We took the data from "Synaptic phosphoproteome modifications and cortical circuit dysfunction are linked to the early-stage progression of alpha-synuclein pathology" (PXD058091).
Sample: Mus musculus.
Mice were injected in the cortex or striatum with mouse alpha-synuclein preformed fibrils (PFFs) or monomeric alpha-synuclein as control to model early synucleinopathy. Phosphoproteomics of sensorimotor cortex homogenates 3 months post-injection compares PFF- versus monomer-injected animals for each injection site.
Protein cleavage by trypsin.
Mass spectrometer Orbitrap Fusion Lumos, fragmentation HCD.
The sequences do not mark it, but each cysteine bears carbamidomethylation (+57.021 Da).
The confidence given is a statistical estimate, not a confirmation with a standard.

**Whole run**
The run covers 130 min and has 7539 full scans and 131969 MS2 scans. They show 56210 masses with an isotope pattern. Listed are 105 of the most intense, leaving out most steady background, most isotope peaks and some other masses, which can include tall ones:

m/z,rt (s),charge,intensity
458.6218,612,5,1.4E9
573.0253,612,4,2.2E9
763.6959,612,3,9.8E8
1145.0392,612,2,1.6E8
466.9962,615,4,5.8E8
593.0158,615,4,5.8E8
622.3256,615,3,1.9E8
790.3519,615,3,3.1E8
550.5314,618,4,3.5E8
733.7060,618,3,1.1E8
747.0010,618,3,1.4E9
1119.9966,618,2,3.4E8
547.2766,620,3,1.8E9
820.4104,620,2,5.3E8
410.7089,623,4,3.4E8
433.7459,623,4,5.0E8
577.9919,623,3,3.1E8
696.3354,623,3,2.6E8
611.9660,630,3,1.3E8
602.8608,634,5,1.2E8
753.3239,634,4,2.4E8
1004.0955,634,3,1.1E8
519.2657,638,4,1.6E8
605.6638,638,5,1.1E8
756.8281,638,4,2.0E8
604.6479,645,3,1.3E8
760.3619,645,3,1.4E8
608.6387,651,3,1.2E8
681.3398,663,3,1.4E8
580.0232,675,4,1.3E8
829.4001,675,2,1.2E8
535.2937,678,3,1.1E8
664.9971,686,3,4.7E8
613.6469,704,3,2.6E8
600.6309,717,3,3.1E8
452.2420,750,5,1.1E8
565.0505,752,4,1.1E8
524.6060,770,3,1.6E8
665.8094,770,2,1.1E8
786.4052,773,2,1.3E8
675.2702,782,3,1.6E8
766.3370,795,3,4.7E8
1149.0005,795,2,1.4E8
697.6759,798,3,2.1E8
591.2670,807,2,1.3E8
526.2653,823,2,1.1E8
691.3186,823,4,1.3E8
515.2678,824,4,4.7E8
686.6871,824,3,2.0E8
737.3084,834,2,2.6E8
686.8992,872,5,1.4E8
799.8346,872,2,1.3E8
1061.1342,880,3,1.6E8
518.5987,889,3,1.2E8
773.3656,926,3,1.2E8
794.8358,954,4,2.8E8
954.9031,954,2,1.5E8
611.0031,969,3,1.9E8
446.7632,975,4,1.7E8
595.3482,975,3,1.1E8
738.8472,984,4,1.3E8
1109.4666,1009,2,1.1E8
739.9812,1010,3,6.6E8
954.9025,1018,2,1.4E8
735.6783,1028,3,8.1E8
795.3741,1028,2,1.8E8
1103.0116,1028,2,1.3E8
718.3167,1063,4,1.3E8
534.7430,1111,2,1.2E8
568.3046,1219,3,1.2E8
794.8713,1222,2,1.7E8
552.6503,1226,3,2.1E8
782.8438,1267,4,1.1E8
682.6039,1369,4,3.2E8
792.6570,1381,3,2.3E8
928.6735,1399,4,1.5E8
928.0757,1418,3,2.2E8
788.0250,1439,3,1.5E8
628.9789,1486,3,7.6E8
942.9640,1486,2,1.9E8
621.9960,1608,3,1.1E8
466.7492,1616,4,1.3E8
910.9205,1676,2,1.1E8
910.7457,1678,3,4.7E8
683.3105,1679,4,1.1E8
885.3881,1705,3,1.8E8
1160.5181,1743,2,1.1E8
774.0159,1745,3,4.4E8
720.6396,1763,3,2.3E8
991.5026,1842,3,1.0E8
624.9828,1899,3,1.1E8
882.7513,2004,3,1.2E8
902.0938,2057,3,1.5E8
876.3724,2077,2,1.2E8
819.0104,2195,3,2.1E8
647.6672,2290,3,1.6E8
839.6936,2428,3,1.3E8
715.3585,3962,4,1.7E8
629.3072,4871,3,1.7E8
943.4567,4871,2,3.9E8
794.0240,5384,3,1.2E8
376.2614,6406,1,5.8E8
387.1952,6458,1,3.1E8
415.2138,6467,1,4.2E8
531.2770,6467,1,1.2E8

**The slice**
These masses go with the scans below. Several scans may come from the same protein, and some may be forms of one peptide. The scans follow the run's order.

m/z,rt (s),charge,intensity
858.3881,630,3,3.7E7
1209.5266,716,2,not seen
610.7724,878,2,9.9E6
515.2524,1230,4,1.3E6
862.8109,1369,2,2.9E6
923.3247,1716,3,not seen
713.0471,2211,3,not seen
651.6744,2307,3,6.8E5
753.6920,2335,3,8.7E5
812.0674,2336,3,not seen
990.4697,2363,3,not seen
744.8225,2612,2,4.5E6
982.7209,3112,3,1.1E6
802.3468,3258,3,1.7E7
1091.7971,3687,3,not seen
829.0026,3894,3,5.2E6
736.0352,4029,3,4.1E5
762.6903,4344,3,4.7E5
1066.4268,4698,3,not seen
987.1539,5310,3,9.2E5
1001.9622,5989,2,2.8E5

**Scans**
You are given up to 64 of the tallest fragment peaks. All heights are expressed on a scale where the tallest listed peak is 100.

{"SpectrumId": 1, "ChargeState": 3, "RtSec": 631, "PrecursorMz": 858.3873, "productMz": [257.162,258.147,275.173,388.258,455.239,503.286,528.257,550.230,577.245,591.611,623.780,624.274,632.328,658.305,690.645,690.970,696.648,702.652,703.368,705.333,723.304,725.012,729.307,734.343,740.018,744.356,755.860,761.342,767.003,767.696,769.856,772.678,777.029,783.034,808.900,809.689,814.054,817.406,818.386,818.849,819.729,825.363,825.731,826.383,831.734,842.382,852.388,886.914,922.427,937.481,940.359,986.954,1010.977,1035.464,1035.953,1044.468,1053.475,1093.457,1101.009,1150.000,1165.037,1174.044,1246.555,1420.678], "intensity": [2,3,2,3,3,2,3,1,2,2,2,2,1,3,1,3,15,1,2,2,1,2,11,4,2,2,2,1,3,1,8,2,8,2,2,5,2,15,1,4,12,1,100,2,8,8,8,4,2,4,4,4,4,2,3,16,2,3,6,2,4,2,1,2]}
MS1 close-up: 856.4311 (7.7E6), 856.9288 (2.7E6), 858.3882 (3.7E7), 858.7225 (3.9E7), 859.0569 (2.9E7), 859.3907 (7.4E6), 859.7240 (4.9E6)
Sequence: RTQS[Phospho]SGQDGRPQEEPHAEDLQK (0.70) or RT[Phospho]QSSGQDGRPQEEPHAEDLQK (0.20)
The site of the modification is ambiguous.
From: Phosphatidylinositol 4-phosphate 5-kinase type-1 gamma (Pip5k1c, O70161)
Identified fragments for the leading candidate:
| m/z | ion |
|---|---|
| 275.173 | y2 |
| 388.258 | y3 |
| 503.286 | y4 |
| 632.328 | y5 |
| 703.368 | y6 |
| 937.481 | y8 |
| 1420.678 | y12 |
| 817.406 | y14++ |
| 1010.977 | y18++ |
| 772.678 | y20+++ |
| 940.359 | b8 |
| 577.245 | b10++ |
| 818.849 | b14++ |
| 1035.953 | b18++ |
| 1093.457 | b19++ |
| 1150.000 | b20++ |
| 257.162 | y2-H2O |
| 258.147 | y2-NH3 |
| 808.900 | y14-NH3++ |
| 455.239 | b4-H3PO4 |
| 842.382 | b8-H3PO4 |
| 528.257 | b10-H3PO4++ |
| 705.333 | b13-H3PO4++ |
| 769.856 | b14-H3PO4++ |
| 818.386 | b15-H3PO4++ |
| 886.914 | b16-H3PO4++ |
| 922.427 | b17-H3PO4++ |
| 986.954 | b18-H3PO4++ |
| 1044.468 | b19-H3PO4++ |
| 1101.009 | b20-H3PO4++ |
| 1165.037 | b21-H3PO4++ |
| 825.731 | precursor-H3PO4+++ |
| 852.388 | precursor-H2O+++ |
| 550.230 | internal PHAED |

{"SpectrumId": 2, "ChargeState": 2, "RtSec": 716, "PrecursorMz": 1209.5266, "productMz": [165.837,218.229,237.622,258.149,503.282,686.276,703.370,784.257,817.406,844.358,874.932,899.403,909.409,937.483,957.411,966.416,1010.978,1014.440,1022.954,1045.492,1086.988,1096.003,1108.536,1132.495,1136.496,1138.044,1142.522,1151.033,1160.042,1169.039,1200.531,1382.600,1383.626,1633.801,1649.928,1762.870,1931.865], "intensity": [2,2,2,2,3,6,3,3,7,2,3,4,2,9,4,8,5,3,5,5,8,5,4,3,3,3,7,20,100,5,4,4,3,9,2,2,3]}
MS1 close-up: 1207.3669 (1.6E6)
Sequence: TQS[Phospho]SGQDGRPQEEPHAEDLQK selected as M+1 (0.90)
From: Phosphatidylinositol 4-phosphate 5-kinase type-1 gamma (Pip5k1c, O70161)
Identified fragments:
| m/z | ion |
|---|---|
| 503.282 | y4 |
| 703.370 | y6 |
| 937.483 | y8 |
| 1633.801 | y14 |
| 817.406 | y14++ |
| 874.932 | y15++ |
| 1010.978 | y18++ |
| 784.257 | b7 |
| 258.149 | y2-NH3 |
| 1045.492 | y19-H3PO4++ |
| 686.276 | b7-H3PO4 |
| 899.403 | b9-H3PO4 |
| 1382.600 | b13-H3PO4 |
| 966.416 | b18-H3PO4++ |
| 1022.954 | b19-H3PO4++ |
| 1086.988 | b20-H3PO4++ |
| 1160.042 | precursor-H3PO4++ |
| 1200.531 | precursor-NH3++ |

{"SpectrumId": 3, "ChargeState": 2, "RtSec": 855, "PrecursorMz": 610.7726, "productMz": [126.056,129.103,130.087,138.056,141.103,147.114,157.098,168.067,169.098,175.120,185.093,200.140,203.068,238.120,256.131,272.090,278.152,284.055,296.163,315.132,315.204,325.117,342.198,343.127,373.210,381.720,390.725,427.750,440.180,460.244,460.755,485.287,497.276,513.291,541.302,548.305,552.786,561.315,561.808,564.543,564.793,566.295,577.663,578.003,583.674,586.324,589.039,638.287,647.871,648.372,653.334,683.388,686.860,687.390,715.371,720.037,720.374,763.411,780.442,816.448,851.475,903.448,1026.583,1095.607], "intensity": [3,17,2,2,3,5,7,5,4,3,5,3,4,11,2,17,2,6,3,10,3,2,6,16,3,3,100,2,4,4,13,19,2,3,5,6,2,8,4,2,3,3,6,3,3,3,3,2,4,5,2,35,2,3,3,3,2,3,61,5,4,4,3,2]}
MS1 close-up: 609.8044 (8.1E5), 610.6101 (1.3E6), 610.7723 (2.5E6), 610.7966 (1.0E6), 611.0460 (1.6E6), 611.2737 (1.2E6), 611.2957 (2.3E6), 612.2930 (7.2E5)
Sequence: SDS[Phospho]APPTPVNR (0.98)
From: Ral GTPase-activating protein subunit beta (Ralgapb, Q8BQZ4)
Identified fragments:
| m/z | ion |
|---|---|
| 175.120 | y1 |
| 485.287 | y4 |
| 683.388 | y6 |
| 342.198 | y6++ |
| 780.442 | y7 |
| 390.725 | y7++ |
| 851.475 | y8 |
| 203.068 | b2 |
| 763.411 | y7-NH3 |
| 381.720 | y7-H2O++ |
| 460.755 | y9-H3PO4++ |
| 272.090 | b3-H3PO4 |
| 343.127 | b4-H3PO4 |
| 440.180 | b5-H3PO4 |
| 638.287 | b7-H3PO4 |
| 141.103 | internal AP-CO |
| 169.098 | internal AP |
| 278.152 | internal PPT-H2O |
| 296.163 | internal PPT |

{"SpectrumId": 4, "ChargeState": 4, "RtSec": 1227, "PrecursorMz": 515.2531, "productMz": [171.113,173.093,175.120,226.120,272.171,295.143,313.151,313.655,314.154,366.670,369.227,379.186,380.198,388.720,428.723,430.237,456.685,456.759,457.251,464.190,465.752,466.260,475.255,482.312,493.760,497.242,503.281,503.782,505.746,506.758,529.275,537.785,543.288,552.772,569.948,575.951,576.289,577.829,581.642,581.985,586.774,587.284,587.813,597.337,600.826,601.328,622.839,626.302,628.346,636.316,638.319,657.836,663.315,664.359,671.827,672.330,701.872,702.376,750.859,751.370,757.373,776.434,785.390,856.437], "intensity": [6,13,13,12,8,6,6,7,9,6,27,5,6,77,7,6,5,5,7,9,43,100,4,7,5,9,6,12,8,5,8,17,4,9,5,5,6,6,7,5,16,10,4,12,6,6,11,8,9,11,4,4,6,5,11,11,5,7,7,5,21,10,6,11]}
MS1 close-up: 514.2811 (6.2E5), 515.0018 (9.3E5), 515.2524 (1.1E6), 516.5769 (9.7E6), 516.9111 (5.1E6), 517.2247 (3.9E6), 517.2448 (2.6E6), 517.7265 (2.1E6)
Sequence: LSMPQSAAVNTT[Phospho]PPHNRR selected as M+1 (0.80) or LSMPQSAAVNT[Phospho]TPPHNRR selected as M+1 (0.10)
The site of the modification is ambiguous.
From: Ral GTPase-activating protein subunit beta (Ralgapb, Q8BQZ4)
Identified fragments for the leading candidate:
| m/z | ion |
|---|---|
| 175.120 | y1 |
| 776.434 | y6 |
| 388.720 | y6++ |
| 586.774 | y9++ |
| 636.316 | y10++ |
| 671.827 | y11++ |
| 750.859 | y13++ |
| 575.951 | y15+++ |
| 430.237 | y7-H3PO4++ |
| 537.785 | y9-H3PO4++ |
| 622.839 | y11-H3PO4++ |
| 663.315 | y11-NH3++ |
| 701.872 | y13-H3PO4++ |
| 314.154 | b3-H2O |
| 626.302 | b6-H2O |
| 295.143 | internal PQS-H2O |
| 313.151 | internal PQS |
| 576.289 | y15+++ isotope |
| 672.330 | y11++ isotope |
| 702.376 | y13-H3PO4++ isotope |

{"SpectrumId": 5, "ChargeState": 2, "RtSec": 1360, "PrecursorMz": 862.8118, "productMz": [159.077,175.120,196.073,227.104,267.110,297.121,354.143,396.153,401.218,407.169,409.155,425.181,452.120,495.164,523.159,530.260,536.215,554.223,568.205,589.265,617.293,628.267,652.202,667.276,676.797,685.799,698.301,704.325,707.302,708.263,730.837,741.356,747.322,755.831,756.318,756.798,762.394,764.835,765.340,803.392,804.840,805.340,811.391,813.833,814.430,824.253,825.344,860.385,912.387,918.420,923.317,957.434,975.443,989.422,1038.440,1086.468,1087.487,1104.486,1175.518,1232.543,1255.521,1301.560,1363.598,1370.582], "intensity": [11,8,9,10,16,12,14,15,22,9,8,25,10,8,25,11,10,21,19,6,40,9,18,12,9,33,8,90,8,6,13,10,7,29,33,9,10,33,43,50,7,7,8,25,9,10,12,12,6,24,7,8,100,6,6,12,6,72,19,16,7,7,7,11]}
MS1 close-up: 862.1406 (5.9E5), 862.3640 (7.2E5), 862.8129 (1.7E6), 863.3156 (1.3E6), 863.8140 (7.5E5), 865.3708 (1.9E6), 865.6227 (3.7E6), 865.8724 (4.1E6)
Sequence: SAS[Phospho]S[Phospho]GAEGDVSSEREP (0.80) or S[Phospho]ASS[Phospho]GAEGDVSSEREP (0.15)
The site of the modification is ambiguous.
From: D-aminoacyl-tRNA deacylase 1 (Dtd1, Q9DD18)
Identified fragments for the leading candidate:
| m/z | ion |
|---|---|
| 401.218 | y3 |
| 530.260 | y4 |
| 617.293 | y5 |
| 704.325 | y6 |
| 803.392 | y7 |
| 918.420 | y8 |
| 975.443 | y9 |
| 1104.486 | y10 |
| 1175.518 | y11 |
| 1232.543 | y12 |
| 159.077 | b2 |
| 227.104 | y2-H2O |
| 957.434 | y9-H2O |
| 1086.468 | y10-H2O |
| 1301.560 | y13-H3PO4 |
| 452.120 | b5-H3PO4 |
| 523.159 | b6-H3PO4 |
| 652.202 | b7-H3PO4 |
| 824.253 | b9-H3PO4 |
| 923.317 | b10-H3PO4 |

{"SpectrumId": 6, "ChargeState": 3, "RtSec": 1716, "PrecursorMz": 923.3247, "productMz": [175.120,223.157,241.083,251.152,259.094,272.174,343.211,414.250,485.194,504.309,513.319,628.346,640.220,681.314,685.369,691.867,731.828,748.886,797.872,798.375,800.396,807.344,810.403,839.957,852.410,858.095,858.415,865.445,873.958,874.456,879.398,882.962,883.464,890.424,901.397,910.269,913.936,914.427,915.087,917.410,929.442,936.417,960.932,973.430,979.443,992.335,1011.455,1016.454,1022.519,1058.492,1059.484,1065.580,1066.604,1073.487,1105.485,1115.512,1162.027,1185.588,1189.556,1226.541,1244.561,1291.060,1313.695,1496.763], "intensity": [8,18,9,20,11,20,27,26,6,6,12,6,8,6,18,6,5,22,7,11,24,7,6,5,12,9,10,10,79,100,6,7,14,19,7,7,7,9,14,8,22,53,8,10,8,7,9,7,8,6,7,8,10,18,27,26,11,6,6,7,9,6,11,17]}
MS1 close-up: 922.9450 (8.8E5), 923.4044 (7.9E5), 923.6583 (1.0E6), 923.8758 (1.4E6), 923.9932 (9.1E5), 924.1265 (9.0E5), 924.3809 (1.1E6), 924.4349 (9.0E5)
Sequence: EHYS[Phospho]DS[Phospho]EEEEEEGEEDGDVAPAR (0.55) or EHY[Phospho]S[Phospho]DSEEEEEEGEEDGDVAPAR (0.30) or EHY[Phospho]SDS[Phospho]EEEEEEGEEDGDVAPAR (0.15)
The site of the modification is ambiguous.
From: Inner nuclear membrane protein Man1 (Lemd3, Q9WU40)
Identified fragments for the leading candidate:
| m/z | ion |
|---|---|
| 175.120 | y1 |
| 343.211 | y3 |
| 414.250 | y4 |
| 513.319 | y5 |
| 628.346 | y6 |
| 685.369 | y7 |
| 800.396 | y8 |
| 929.442 | y9 |
| 1058.492 | y10 |
| 1115.512 | y11 |
| 1244.561 | y12 |
| 1226.541 | y12-H2O |
| 807.344 | y15-H2O++ |
| 910.269 | b7-H3PO4 |

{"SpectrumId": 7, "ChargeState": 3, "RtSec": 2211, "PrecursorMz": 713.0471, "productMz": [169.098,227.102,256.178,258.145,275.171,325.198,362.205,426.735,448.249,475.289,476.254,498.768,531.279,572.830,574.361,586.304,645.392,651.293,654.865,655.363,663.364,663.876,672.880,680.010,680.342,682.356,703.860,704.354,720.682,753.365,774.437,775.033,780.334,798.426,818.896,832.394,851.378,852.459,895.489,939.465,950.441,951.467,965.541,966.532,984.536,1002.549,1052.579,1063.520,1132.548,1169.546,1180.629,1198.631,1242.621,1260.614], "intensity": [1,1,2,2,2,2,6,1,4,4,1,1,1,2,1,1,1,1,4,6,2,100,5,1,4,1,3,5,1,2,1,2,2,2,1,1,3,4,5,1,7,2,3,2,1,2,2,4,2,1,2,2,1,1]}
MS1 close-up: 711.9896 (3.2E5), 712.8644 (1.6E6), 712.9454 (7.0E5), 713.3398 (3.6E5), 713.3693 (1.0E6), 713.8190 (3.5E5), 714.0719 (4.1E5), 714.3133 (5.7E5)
Sequence: KRPESPPS[Phospho]VLAPPAVPTADK (0.50) or KRPES[Phospho]PPSVLAPPAVPTADK (0.40)
The site of the modification is ambiguous.
From: Myeloid/lymphoid or mixed-lineage leukemia; translocated to, 6 (Mllt6, B1AR10)
Identified fragments for the leading candidate:
| m/z | ion |
|---|---|
| 531.279 | y5 |
| 798.426 | y8 |
| 895.489 | y9 |
| 448.249 | y9++ |
| 966.532 | y10 |
| 586.304 | b10++ |
| 1242.621 | b11 |
| 852.459 | b16++ |
| 672.880 | y14-H3PO4++ |
| 774.437 | b7-H2O |
| 572.830 | b11-H3PO4++ |

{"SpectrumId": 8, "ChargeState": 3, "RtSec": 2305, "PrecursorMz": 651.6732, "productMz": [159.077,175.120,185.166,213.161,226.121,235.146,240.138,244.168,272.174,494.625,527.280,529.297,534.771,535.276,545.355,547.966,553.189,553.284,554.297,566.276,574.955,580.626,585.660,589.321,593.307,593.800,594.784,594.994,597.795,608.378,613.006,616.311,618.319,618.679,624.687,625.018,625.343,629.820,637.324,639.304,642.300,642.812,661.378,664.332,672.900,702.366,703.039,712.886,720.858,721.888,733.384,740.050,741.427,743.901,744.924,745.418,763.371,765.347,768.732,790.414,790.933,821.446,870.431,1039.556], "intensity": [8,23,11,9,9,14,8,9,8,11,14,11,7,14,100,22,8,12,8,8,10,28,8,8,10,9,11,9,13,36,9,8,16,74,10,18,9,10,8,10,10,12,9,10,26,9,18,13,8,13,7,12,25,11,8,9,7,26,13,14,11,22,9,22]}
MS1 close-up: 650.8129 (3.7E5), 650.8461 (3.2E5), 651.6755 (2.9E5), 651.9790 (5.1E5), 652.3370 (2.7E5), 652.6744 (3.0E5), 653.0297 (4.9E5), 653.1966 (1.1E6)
Sequence: VLCHEGS[Phospho]PPAAVRPLLR selected as M+1 (0.90)
From: Cullin-9 (Cul9, Q80TT8)
Identified fragments:
| m/z | ion |
|---|---|
| 175.120 | y1 |
| 545.355 | y10++ |
| 721.888 | y13++ |
| 790.414 | y14++ |
| 527.280 | y14+++ |
| 870.431 | y15++ |
| 580.626 | y15+++ |
| 618.319 | y16+++ |
| 213.161 | b2 |
| 639.304 | b5 |
| 608.378 | y12-H3PO4++ |
| 672.900 | y13-H3PO4++ |
| 712.886 | y13-H2O++ |
| 741.427 | y14-H3PO4++ |
| 821.446 | y15-H3PO4++ |
| 765.347 | b7-H3PO4 |
| 185.166 | a2 |
| 618.679 | precursor-H3PO4+++ |
| 240.138 | internal PAA |

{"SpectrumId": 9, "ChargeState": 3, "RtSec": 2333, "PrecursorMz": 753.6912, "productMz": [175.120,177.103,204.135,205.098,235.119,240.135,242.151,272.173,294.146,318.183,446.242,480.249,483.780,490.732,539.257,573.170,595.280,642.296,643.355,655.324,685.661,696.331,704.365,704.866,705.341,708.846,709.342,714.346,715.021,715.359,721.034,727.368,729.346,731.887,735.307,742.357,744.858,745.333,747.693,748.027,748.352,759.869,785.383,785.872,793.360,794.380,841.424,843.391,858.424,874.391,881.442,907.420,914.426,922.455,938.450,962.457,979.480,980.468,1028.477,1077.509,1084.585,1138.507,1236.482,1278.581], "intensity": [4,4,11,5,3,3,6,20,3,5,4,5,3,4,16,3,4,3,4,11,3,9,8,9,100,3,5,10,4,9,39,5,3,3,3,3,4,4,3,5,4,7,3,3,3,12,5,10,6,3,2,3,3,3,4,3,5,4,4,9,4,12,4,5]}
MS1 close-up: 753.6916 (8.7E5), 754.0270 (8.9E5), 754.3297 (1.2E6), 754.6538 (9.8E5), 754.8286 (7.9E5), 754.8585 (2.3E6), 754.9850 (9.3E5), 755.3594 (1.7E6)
Sequence: GFLQKS[Phospho]PSKEPHFTDFEGK (0.98)
From: Sodium-coupled neutral amino acid transporter 3 (Slc38a3, Q9DCP2)
Identified fragments:
| m/z | ion |
|---|---|
| 204.135 | y2 |
| 480.249 | y4 |
| 595.280 | y5 |
| 696.331 | y6 |
| 843.391 | y7 |
| 980.468 | y8 |
| 490.732 | y8++ |
| 1077.509 | y9 |
| 539.257 | y9++ |
| 759.869 | y13++ |
| 907.420 | y15++ |
| 685.661 | y17+++ |
| 205.098 | b2 |
| 318.183 | b3 |
| 446.242 | b4 |
| 708.846 | b12++ |
| 1028.477 | b17++ |
| 962.457 | y8-H2O |
| 794.380 | y14-H3PO4++ |
| 858.424 | y15-H3PO4++ |
| 922.455 | y16-H3PO4++ |
| 643.355 | b6-H3PO4 |
| 1084.585 | b10-H3PO4 |
| 841.424 | b15-H3PO4++ |
| 979.480 | b17-H3PO4++ |
| 177.103 | a2 |
| 721.034 | precursor-H3PO4+++ |
| 747.693 | precursor-H2O+++ |
| 748.027 | precursor-NH3+++ |
| 745.333 | internal PHFTDF |

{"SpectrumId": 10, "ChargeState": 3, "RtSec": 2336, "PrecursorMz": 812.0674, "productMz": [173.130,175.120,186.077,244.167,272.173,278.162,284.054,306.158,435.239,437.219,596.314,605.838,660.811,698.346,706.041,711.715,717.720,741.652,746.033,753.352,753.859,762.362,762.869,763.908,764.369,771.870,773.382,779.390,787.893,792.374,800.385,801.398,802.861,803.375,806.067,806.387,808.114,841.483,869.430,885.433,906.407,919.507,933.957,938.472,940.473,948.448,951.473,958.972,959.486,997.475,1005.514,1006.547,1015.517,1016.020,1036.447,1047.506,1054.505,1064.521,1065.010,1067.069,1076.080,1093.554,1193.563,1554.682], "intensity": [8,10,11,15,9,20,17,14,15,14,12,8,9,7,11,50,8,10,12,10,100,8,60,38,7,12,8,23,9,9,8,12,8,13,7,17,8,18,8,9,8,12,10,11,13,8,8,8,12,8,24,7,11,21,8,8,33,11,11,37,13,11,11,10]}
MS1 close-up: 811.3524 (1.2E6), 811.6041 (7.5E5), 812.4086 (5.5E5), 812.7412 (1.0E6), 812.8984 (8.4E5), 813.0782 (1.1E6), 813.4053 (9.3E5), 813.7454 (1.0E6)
Sequence: no confident match

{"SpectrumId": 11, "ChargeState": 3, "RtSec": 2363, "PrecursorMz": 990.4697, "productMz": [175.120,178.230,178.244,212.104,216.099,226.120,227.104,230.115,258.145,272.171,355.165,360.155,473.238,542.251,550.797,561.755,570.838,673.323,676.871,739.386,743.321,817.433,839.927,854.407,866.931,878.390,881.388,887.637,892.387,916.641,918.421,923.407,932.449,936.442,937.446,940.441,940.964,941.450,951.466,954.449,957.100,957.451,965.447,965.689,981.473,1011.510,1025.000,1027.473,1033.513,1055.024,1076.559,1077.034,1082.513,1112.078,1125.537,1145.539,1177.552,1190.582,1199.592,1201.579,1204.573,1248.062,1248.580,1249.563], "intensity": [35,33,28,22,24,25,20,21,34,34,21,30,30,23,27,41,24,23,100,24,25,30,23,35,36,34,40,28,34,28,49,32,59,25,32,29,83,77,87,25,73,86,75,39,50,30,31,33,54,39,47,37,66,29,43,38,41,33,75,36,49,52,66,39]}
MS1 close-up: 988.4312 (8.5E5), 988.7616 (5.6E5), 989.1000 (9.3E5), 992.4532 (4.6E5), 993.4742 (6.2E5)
Sequence: TNSGISSASGGSTEPTT[Phospho]PDSERPAQALLR selected as M+2 (0.60) or TNSGISSASGGSTEPT[Phospho]TPDSERPAQALLR selected as M+2 (0.20)
The site of the modification is ambiguous.
From: Ral GTPase-activating protein subunit beta (Ralgapb, Q8BQZ4)
Identified fragments for the leading candidate:
| m/z | ion |
|---|---|
| 175.120 | y1 |
| 570.838 | y10++ |
| 676.871 | y12++ |
| 981.473 | y17++ |
| 1025.000 | y18++ |
| 1125.537 | y21++ |
| 1204.573 | y23++ |
| 1248.062 | y24++ |
| 216.099 | b2 |
| 360.155 | b4 |
| 473.238 | b5 |
| 817.433 | y15-H3PO4++ |
| 1076.559 | y21-H3PO4++ |
| 1112.078 | y22-H3PO4++ |
| 542.251 | b6-H2O |
| 258.145 | internal SGI |

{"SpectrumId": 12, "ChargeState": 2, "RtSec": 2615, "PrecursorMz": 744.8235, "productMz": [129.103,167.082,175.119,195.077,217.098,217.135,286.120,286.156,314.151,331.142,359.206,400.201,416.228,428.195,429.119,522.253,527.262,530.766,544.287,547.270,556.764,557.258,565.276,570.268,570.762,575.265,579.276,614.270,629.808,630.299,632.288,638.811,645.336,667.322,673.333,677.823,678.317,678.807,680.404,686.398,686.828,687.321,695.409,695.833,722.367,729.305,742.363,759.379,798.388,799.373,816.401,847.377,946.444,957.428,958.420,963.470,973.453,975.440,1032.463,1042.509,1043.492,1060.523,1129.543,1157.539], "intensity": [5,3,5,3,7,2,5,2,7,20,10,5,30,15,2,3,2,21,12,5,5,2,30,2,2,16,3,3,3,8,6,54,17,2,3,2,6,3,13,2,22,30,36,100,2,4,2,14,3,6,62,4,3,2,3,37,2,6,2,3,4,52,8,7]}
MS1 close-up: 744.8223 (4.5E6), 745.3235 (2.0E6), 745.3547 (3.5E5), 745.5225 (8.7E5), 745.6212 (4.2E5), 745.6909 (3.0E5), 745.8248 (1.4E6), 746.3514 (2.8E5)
Sequence: GGFS[Phospho]PFGNTQGPSR (0.99)
From: Rab3 GTPase-activating protein non-catalytic subunit (Rab3gap2, Q8BMG7)
Identified fragments:
| m/z | ion |
|---|---|
| 175.119 | y1 |
| 359.206 | y3 |
| 416.228 | y4 |
| 544.287 | y5 |
| 645.336 | y6 |
| 759.379 | y7 |
| 816.401 | y8 |
| 963.470 | y9 |
| 1060.523 | y10 |
| 530.766 | y10++ |
| 614.270 | y11++ |
| 429.119 | b4 |
| 527.262 | y5-NH3 |
| 798.388 | y8-H2O |
| 799.373 | y8-NH3 |
| 946.444 | y9-NH3 |
| 1042.509 | y10-H2O |
| 1043.492 | y10-NH3 |
| 522.253 | y10-NH3++ |
| 1129.543 | y11-H3PO4 |
| 565.276 | y11-H3PO4++ |
| 638.811 | y12-H3PO4++ |
| 667.322 | y13-H3PO4++ |
| 331.142 | b4-H3PO4 |
| 428.195 | b5-H3PO4 |
| 575.265 | b6-H3PO4 |
| 632.288 | b7-H3PO4 |
| 847.377 | b9-H3PO4 |
| 975.440 | b10-H3PO4 |
| 1032.463 | b11-H3PO4 |
| 695.833 | precursor-H3PO4++ |

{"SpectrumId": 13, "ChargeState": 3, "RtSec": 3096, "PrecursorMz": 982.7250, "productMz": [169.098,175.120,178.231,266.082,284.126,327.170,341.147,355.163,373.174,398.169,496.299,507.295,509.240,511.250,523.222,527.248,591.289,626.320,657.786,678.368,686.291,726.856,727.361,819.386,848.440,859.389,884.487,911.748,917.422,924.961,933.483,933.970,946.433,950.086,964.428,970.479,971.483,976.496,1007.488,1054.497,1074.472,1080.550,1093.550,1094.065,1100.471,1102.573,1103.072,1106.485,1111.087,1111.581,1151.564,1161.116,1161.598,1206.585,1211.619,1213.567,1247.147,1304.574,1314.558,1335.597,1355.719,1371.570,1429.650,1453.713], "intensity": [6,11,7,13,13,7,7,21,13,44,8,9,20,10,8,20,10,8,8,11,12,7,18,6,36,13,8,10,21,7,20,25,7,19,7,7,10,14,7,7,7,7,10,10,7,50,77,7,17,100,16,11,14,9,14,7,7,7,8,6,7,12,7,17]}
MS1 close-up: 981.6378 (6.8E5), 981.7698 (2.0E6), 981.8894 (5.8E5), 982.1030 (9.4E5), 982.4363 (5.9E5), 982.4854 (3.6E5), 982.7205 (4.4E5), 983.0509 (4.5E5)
Sequence: HGYQLEMGS[Phospho]DVDTETEGAAS[Phospho]PDHALR (0.80) or HGYQLEMGSDVDT[Phospho]ETEGAAS[Phospho]PDHALR (0.05)
The site of the modification is ambiguous.
From: Teneurin-1 (Tenm1, Q9WTS4)
Identified fragments for the leading candidate:
| m/z | ion |
|---|---|
| 175.120 | y1 |
| 496.299 | y4 |
| 946.433 | y8 |
| 509.240 | y9++ |
| 1074.472 | y10 |
| 1304.574 | y12 |
| 859.389 | b7 |
| 848.440 | y8-H3PO4 |
| 976.496 | y10-H3PO4 |
| 1206.585 | y12-H3PO4 |
| 1100.471 | b10-H3PO4 |
| 1314.558 | b12-H3PO4 |
| 657.786 | b12-H3PO4++ |
| 950.086 | precursor-H3PO4+++ |

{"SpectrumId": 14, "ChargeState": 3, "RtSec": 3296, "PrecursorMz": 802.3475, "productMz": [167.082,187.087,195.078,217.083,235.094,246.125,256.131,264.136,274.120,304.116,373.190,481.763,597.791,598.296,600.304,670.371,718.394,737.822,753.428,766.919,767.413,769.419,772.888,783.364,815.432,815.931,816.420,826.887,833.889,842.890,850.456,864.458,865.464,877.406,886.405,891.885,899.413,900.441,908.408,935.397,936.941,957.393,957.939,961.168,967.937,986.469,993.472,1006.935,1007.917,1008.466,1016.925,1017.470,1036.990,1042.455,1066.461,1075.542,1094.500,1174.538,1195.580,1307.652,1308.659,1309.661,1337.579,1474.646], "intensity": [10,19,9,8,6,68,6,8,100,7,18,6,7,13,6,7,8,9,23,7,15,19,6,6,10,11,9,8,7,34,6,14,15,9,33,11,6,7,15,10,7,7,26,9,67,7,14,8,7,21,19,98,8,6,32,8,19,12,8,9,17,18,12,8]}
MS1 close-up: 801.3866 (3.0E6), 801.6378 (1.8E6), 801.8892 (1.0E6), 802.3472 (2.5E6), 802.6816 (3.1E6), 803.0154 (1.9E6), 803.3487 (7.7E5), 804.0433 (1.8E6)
Sequence: SWVYSPLHYSARPAS[Phospho]DGESDT (0.80) or SWVYSPLHYS[Phospho]ARPASDGESDT (0.20)
The site of the modification is ambiguous.
From: Phosphatidylinositol 4-phosphate 5-kinase type-1 gamma (Pip5k1c, O70161)
Identified fragments for the leading candidate:
| m/z | ion |
|---|---|
| 235.094 | y2 |
| 891.885 | y16++ |
| 935.397 | y17++ |
| 1016.925 | y18++ |
| 1066.461 | y19++ |
| 274.120 | b2 |
| 373.190 | b3 |
| 772.888 | b13++ |
| 1042.455 | b18++ |
| 217.083 | y2-H2O |
| 304.116 | y3-H2O |
| 1337.579 | y13-H3PO4 |
| 737.822 | y14-H3PO4++ |
| 842.890 | y16-H3PO4++ |
| 886.405 | y17-H3PO4++ |
| 967.937 | y18-H3PO4++ |
| 1007.917 | y18-H2O++ |
| 1017.470 | y19-H3PO4++ |
| 900.441 | b16-H3PO4++ |
| 993.472 | b18-H3PO4++ |
| 1036.990 | b19-H3PO4++ |
| 1094.500 | b20-H3PO4++ |
| 246.125 | a2 |

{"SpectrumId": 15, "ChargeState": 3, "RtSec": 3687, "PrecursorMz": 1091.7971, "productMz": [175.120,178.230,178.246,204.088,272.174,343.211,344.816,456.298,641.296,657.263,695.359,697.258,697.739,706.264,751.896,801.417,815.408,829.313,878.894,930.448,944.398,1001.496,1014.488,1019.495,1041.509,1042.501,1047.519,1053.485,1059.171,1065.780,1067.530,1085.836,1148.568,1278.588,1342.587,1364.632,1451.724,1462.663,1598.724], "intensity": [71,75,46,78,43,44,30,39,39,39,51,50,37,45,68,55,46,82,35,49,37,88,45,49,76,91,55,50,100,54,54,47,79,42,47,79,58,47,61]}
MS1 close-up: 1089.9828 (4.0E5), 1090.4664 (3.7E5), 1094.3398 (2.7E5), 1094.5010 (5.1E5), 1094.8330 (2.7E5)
Sequence: RTDS[Phospho]THSSNESEYTFSSEFAETEDIAPR (0.20) or RTDSTHS[Phospho]SNESEYTFSSEFAETEDIAPR (0.20) or RTDSTHSS[Phospho]NESEYTFSSEFAETEDIAPR (0.20) or RTDSTHSSNES[Phospho]EYTFSSEFAETEDIAPR (0.10)
The site of the modification is ambiguous.
From: Unconventional myosin-Va (Myo5a, Q99104), if the peptide is right
Identified fragments for the leading candidate:
| m/z | ion |
|---|---|
| 175.120 | y1 |
| 272.174 | y2 |
| 343.211 | y3 |
| 456.298 | y4 |
| 801.417 | y7 |
| 930.448 | y8 |
| 1001.496 | y9 |
| 1148.568 | y10 |
| 1364.632 | y12 |
| 1598.724 | y14 |
| 706.264 | b12++ |
| 657.263 | b12-H3PO4++ |
| 697.258 | b12-H2O++ |
| 697.739 | b12-NH3++ |
| 829.313 | b14-H2O++ |

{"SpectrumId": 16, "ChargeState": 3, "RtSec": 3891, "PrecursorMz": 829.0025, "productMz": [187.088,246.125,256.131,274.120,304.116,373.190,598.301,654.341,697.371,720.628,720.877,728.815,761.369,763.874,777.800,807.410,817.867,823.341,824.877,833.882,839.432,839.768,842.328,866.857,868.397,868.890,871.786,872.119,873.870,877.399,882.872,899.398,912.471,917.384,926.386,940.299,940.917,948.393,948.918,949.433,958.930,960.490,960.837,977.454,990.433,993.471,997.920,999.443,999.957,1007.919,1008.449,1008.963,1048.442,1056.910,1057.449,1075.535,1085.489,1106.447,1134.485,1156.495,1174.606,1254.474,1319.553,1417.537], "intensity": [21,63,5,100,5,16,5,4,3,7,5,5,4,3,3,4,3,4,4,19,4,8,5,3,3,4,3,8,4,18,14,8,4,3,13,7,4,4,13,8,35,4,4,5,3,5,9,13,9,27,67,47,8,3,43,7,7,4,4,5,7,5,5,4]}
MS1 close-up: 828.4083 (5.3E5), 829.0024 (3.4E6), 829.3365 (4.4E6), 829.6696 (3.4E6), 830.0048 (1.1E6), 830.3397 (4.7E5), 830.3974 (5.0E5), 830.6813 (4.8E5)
Sequence: SWVYSPLHYSARPAS[Phospho]DGES[Phospho]DT (0.50) or SWVYSPLHYS[Phospho]ARPASDGES[Phospho]DT (0.45)
The site of the modification is ambiguous.
From: Phosphatidylinositol 4-phosphate 5-kinase type-1 gamma (Pip5k1c, O70161)
Identified fragments for the leading candidate:
| m/z | ion |
|---|---|
| 1056.910 | y18++ |
| 1106.447 | y19++ |
| 274.120 | b2 |
| 373.190 | b3 |
| 949.433 | b16++ |
| 304.116 | y3-H3PO4 |
| 940.299 | y9-H3PO4 |
| 1254.474 | y12-H3PO4 |
| 1417.537 | y13-H3PO4 |
| 777.800 | y14-H3PO4++ |
| 882.872 | y16-H3PO4++ |
| 926.386 | y17-H3PO4++ |
| 1007.919 | y18-H3PO4++ |
| 1057.449 | y19-H3PO4++ |
| 940.917 | b16-NH3++ |
| 993.471 | b18-H3PO4++ |
| 1134.485 | b20-H3PO4++ |
| 246.125 | a2 |
| 598.301 | internal PLHYS |

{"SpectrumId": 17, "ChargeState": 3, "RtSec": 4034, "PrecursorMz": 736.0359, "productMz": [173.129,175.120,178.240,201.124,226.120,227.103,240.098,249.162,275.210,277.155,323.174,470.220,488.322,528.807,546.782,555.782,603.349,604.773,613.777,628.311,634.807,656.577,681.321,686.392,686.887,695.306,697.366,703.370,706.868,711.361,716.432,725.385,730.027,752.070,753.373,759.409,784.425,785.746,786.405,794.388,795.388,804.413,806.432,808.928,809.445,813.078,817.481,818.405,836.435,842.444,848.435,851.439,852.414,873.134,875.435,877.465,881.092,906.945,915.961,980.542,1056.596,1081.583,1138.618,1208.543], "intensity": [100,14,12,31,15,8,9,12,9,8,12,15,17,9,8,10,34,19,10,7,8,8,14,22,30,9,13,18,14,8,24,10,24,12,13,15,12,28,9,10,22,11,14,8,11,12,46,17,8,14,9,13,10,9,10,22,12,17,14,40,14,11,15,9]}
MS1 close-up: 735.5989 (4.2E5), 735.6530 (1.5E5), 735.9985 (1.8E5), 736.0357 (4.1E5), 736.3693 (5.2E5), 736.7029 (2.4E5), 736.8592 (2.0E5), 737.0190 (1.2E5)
Sequence: KRTS[Phospho]SIADEGTYTLDSILR (0.50) or KRTSS[Phospho]IADEGTYTLDSILR (0.30) or KRT[Phospho]SSIADEGTYTLDSILR (0.20)
The site of the modification is ambiguous.
From: Unconventional myosin-Va (Myo5a, Q99104)
Identified fragments for the leading candidate:
| m/z | ion |
|---|---|
| 175.120 | y1 |
| 488.322 | y4 |
| 603.349 | y5 |
| 716.432 | y6 |
| 817.481 | y7 |
| 980.542 | y8 |
| 1138.618 | y10 |
| 753.373 | b6 |
| 470.220 | b8++ |
| 613.777 | b11++ |
| 695.306 | b12++ |
| 1208.543 | b11-H2O |
| 604.773 | b11-H2O++ |
| 703.370 | precursor-H3PO4+++ |
| 730.027 | precursor-H2O+++ |

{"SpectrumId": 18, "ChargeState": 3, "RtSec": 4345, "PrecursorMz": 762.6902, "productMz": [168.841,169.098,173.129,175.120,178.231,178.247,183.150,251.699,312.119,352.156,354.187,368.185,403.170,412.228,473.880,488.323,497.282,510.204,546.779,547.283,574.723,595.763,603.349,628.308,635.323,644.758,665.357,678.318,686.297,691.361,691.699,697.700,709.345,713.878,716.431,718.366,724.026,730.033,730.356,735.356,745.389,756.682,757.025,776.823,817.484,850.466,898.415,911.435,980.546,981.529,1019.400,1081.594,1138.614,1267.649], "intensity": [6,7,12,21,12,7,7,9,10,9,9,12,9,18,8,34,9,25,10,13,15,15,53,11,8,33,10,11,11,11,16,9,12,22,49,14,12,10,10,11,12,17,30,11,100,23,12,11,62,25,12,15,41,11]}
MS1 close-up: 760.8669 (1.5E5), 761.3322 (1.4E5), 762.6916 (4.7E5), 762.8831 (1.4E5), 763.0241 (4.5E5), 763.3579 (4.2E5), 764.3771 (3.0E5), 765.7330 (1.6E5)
Sequence: KRTS[Phospho]S[Phospho]IADEGTYTLDSILR (0.55) or KRT[Phospho]SS[Phospho]IADEGTYTLDSILR (0.20) or KRT[Phospho]S[Phospho]SIADEGTYTLDSILR (0.20)
The site of the modification is ambiguous.
From: Unconventional myosin-Va (Myo5a, Q99104)
Identified fragments for the leading candidate:
| m/z | ion |
|---|---|
| 175.120 | y1 |
| 488.323 | y4 |
| 603.349 | y5 |
| 716.431 | y6 |
| 817.484 | y7 |
| 980.546 | y8 |
| 1081.594 | y9 |
| 1138.614 | y10 |
| 1267.649 | y11 |
| 1019.400 | b8 |
| 510.204 | b8++ |
| 574.723 | b9++ |
| 718.366 | y13-H2O++ |
| 735.356 | b6-H3PO4 |
| 368.185 | b6-H3PO4++ |
| 644.758 | b11-H2O++ |
| 686.297 | b12-H3PO4++ |
| 730.033 | precursor-H3PO4+++ |
| 756.682 | precursor-H2O+++ |

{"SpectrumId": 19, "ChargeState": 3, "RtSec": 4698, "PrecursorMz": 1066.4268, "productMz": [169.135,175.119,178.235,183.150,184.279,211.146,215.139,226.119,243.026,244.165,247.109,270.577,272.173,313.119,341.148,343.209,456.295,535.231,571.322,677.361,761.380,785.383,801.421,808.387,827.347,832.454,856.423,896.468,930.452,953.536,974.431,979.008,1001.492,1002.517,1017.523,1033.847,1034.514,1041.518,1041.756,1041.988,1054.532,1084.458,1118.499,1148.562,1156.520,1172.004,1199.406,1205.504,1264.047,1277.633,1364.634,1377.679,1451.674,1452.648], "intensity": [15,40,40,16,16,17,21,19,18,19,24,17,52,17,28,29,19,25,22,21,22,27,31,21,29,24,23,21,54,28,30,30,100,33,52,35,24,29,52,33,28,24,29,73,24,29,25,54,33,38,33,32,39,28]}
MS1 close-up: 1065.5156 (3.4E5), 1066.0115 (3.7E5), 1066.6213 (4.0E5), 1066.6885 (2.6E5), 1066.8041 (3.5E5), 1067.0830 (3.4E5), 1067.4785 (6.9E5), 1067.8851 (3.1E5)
Sequence: TDSTHS[Phospho]SNES[Phospho]EYTFSSEFAETEDIAPR (0.05) or TDSTHSS[Phospho]NES[Phospho]EYTFSSEFAETEDIAPR (0.05) or TDS[Phospho]THS[Phospho]SNESEYTFSSEFAETEDIAPR (0.05) or TDSTHS[Phospho]S[Phospho]NESEYTFSSEFAETEDIAPR (0.05)
The site of the modification is ambiguous.
From: Unconventional myosin-Va (Myo5a, Q99104), if the peptide is right
Identified fragments for the leading candidate:
| m/z | ion |
|---|---|
| 175.119 | y1 |
| 272.173 | y2 |
| 343.209 | y3 |
| 456.295 | y4 |
| 571.322 | y5 |
| 801.421 | y7 |
| 930.452 | y8 |
| 1001.492 | y9 |
| 1148.562 | y10 |
| 1364.634 | y12 |
| 1451.674 | y13 |

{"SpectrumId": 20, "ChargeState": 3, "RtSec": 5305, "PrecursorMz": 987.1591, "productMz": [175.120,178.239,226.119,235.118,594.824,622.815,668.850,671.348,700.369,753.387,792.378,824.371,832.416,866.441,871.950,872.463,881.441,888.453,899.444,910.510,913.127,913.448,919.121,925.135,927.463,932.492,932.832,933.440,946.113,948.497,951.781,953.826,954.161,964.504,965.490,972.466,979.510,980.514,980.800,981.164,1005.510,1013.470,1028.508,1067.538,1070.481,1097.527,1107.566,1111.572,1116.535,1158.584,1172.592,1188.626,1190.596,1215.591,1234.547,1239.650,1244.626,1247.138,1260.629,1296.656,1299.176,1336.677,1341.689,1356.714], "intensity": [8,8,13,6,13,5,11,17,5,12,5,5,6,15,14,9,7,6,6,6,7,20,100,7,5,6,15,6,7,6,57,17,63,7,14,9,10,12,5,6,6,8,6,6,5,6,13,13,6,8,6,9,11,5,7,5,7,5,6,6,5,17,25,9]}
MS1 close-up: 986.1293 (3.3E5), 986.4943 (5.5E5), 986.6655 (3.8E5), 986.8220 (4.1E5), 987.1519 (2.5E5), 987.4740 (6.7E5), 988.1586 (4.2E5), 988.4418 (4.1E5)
Sequence: KAS[Phospho]VIM[Oxidation]VDELLSAYPHQLSFSEAGLR selected as M+2 (0.35) or KASVIM[Oxidation]VDELLSAY[Phospho]PHQLSFSEAGLR selected as M+2 (0.25) or KASVIM[Oxidation]VDELLS[Phospho]AYPHQLSFSEAGLR selected as M+2 (0.25)
The site of the modification is ambiguous.
From: Sodium/potassium/calcium exchanger 3 (Slc24a3, Q99PD7)
Identified fragments for the leading candidate:
| m/z | ion |
|---|---|
| 175.120 | y1 |
| 866.441 | y8 |
| 979.510 | y9 |
| 1107.566 | y10 |
| 1244.626 | y11 |
| 622.815 | y11++ |
| 1341.689 | y12 |
| 671.348 | y12++ |
| 888.453 | y16++ |
| 953.826 | precursor-H3PO4+++ |
| 980.800 | precursor-NH3+++ |
| 954.161 | precursor-H3PO4+++ isotope |
| 980.514 | y9 isotope |

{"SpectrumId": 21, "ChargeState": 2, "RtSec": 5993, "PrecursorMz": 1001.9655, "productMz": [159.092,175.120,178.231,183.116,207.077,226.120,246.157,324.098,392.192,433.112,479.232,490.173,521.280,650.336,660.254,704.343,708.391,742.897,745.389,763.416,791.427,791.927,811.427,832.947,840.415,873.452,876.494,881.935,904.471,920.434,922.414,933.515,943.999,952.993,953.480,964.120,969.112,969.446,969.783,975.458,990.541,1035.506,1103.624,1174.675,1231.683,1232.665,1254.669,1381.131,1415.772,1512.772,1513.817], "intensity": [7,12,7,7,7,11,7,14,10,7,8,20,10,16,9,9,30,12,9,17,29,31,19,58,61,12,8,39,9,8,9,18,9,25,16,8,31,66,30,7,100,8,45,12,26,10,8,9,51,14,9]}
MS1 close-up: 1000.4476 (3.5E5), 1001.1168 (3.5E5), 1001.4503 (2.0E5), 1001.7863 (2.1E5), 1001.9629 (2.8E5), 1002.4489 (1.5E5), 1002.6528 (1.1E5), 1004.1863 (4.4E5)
Sequence: AAT[Phospho]PS[Phospho]PSGAIGGLLEQFAR (0.99)
From: Phosphatidylinositol-3,5-bisphosphate 3-phosphatase MTMR14 (Mtmr14, Q8VEL2)
Identified fragments:
| m/z | ion |
|---|---|
| 175.120 | y1 |
| 246.157 | y2 |
| 521.280 | y4 |
| 650.336 | y5 |
| 763.416 | y6 |
| 876.494 | y7 |
| 933.515 | y8 |
| 990.541 | y9 |
| 1103.624 | y10 |
| 1174.675 | y11 |
| 1231.683 | y12 |
| 1415.772 | y14 |
| 708.391 | y14++ |
| 840.415 | y16++ |
| 324.098 | b3 |
| 745.389 | y6-H2O |
| 742.897 | y15-H3PO4++ |
| 791.427 | y16-H3PO4++ |
| 881.935 | y17-H3PO4++ |
| 922.414 | y17-NH3++ |
| 226.120 | b3-H3PO4 |
| 490.173 | b5-H3PO4 |
| 791.927 | y16-H3PO4++ isotope |

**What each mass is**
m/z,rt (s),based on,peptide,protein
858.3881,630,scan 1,RTQS[Phospho]SGQDGRPQEEPHAEDLQK (site uncertain),Pip5k1c
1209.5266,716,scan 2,TQS[Phospho]SGQDGRPQEEPHAEDLQK selected as M+1,Pip5k1c
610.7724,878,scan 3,SDS[Phospho]APPTPVNR,Ralgapb
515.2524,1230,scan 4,LSMPQSAAVNTT[Phospho]PPHNRR selected as M+1 (site uncertain),Ralgapb
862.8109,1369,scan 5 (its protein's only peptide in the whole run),SAS[Phospho]S[Phospho]GAEGDVSSEREP (site uncertain),Dtd1 (rests on one peptide)
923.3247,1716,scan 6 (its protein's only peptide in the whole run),EHYS[Phospho]DS[Phospho]EEEEEEGEEDGDVAPAR (site uncertain),Lemd3 (rests on one peptide)
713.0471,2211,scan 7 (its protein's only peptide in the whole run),KRPESPPS[Phospho]VLAPPAVPTADK (site uncertain),Mllt6 (rests on one peptide)
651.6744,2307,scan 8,VLCHEGS[Phospho]PPAAVRPLLR selected as M+1,Cul9
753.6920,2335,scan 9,GFLQKS[Phospho]PSKEPHFTDFEGK,Slc38a3
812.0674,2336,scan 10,unlabelled,-
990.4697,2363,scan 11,TNSGISSASGGSTEPTT[Phospho]PDSERPAQALLR selected as M+2 (site uncertain),Ralgapb
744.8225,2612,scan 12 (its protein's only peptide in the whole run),GGFS[Phospho]PFGNTQGPSR,Rab3gap2 (rests on one peptide)
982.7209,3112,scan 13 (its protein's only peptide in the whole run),HGYQLEMGS[Phospho]DVDTETEGAAS[Phospho]PDHALR (site uncertain),Tenm1 (rests on one peptide)
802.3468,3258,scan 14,SWVYSPLHYSARPAS[Phospho]DGESDT (site uncertain),Pip5k1c
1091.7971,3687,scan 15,RTDS[Phospho]THSSNESEYTFSSEFAETEDIAPR (only a guess),"Myo5a, if the peptide is right"
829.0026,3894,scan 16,SWVYSPLHYSARPAS[Phospho]DGES[Phospho]DT (site uncertain),Pip5k1c
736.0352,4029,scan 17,KRTS[Phospho]SIADEGTYTLDSILR (site uncertain),Myo5a
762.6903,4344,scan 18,KRTS[Phospho]S[Phospho]IADEGTYTLDSILR (site uncertain),Myo5a
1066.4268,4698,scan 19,TDSTHS[Phospho]SNES[Phospho]EYTFSSEFAETEDIAPR (only a guess),"Myo5a, if the peptide is right"
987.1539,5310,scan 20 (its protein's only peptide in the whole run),KAS[Phospho]VIM[Oxidation]VDELLSAYPHQLSFSEAGLR selected as M+2 (site uncertain),Slc24a3 (rests on one peptide)
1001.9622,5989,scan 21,AAT[Phospho]PS[Phospho]PSGAIGGLLEQFAR,Mtmr14

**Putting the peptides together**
- Scans 1, 2, 14 and 16: 3 peptides of Phosphatidylinositol 4-phosphate 5-kinase type-1 gamma (Pip5k1c, O70161). These scans cover residues 551-572 and 641-661 of its 661 residues.
- Scans 3, 4 and 11: 3 peptides of Ral GTPase-activating protein subunit beta (Ralgapb, Q8BQZ4). These scans cover residues 357-385 and 708-736 of its 1484 residues.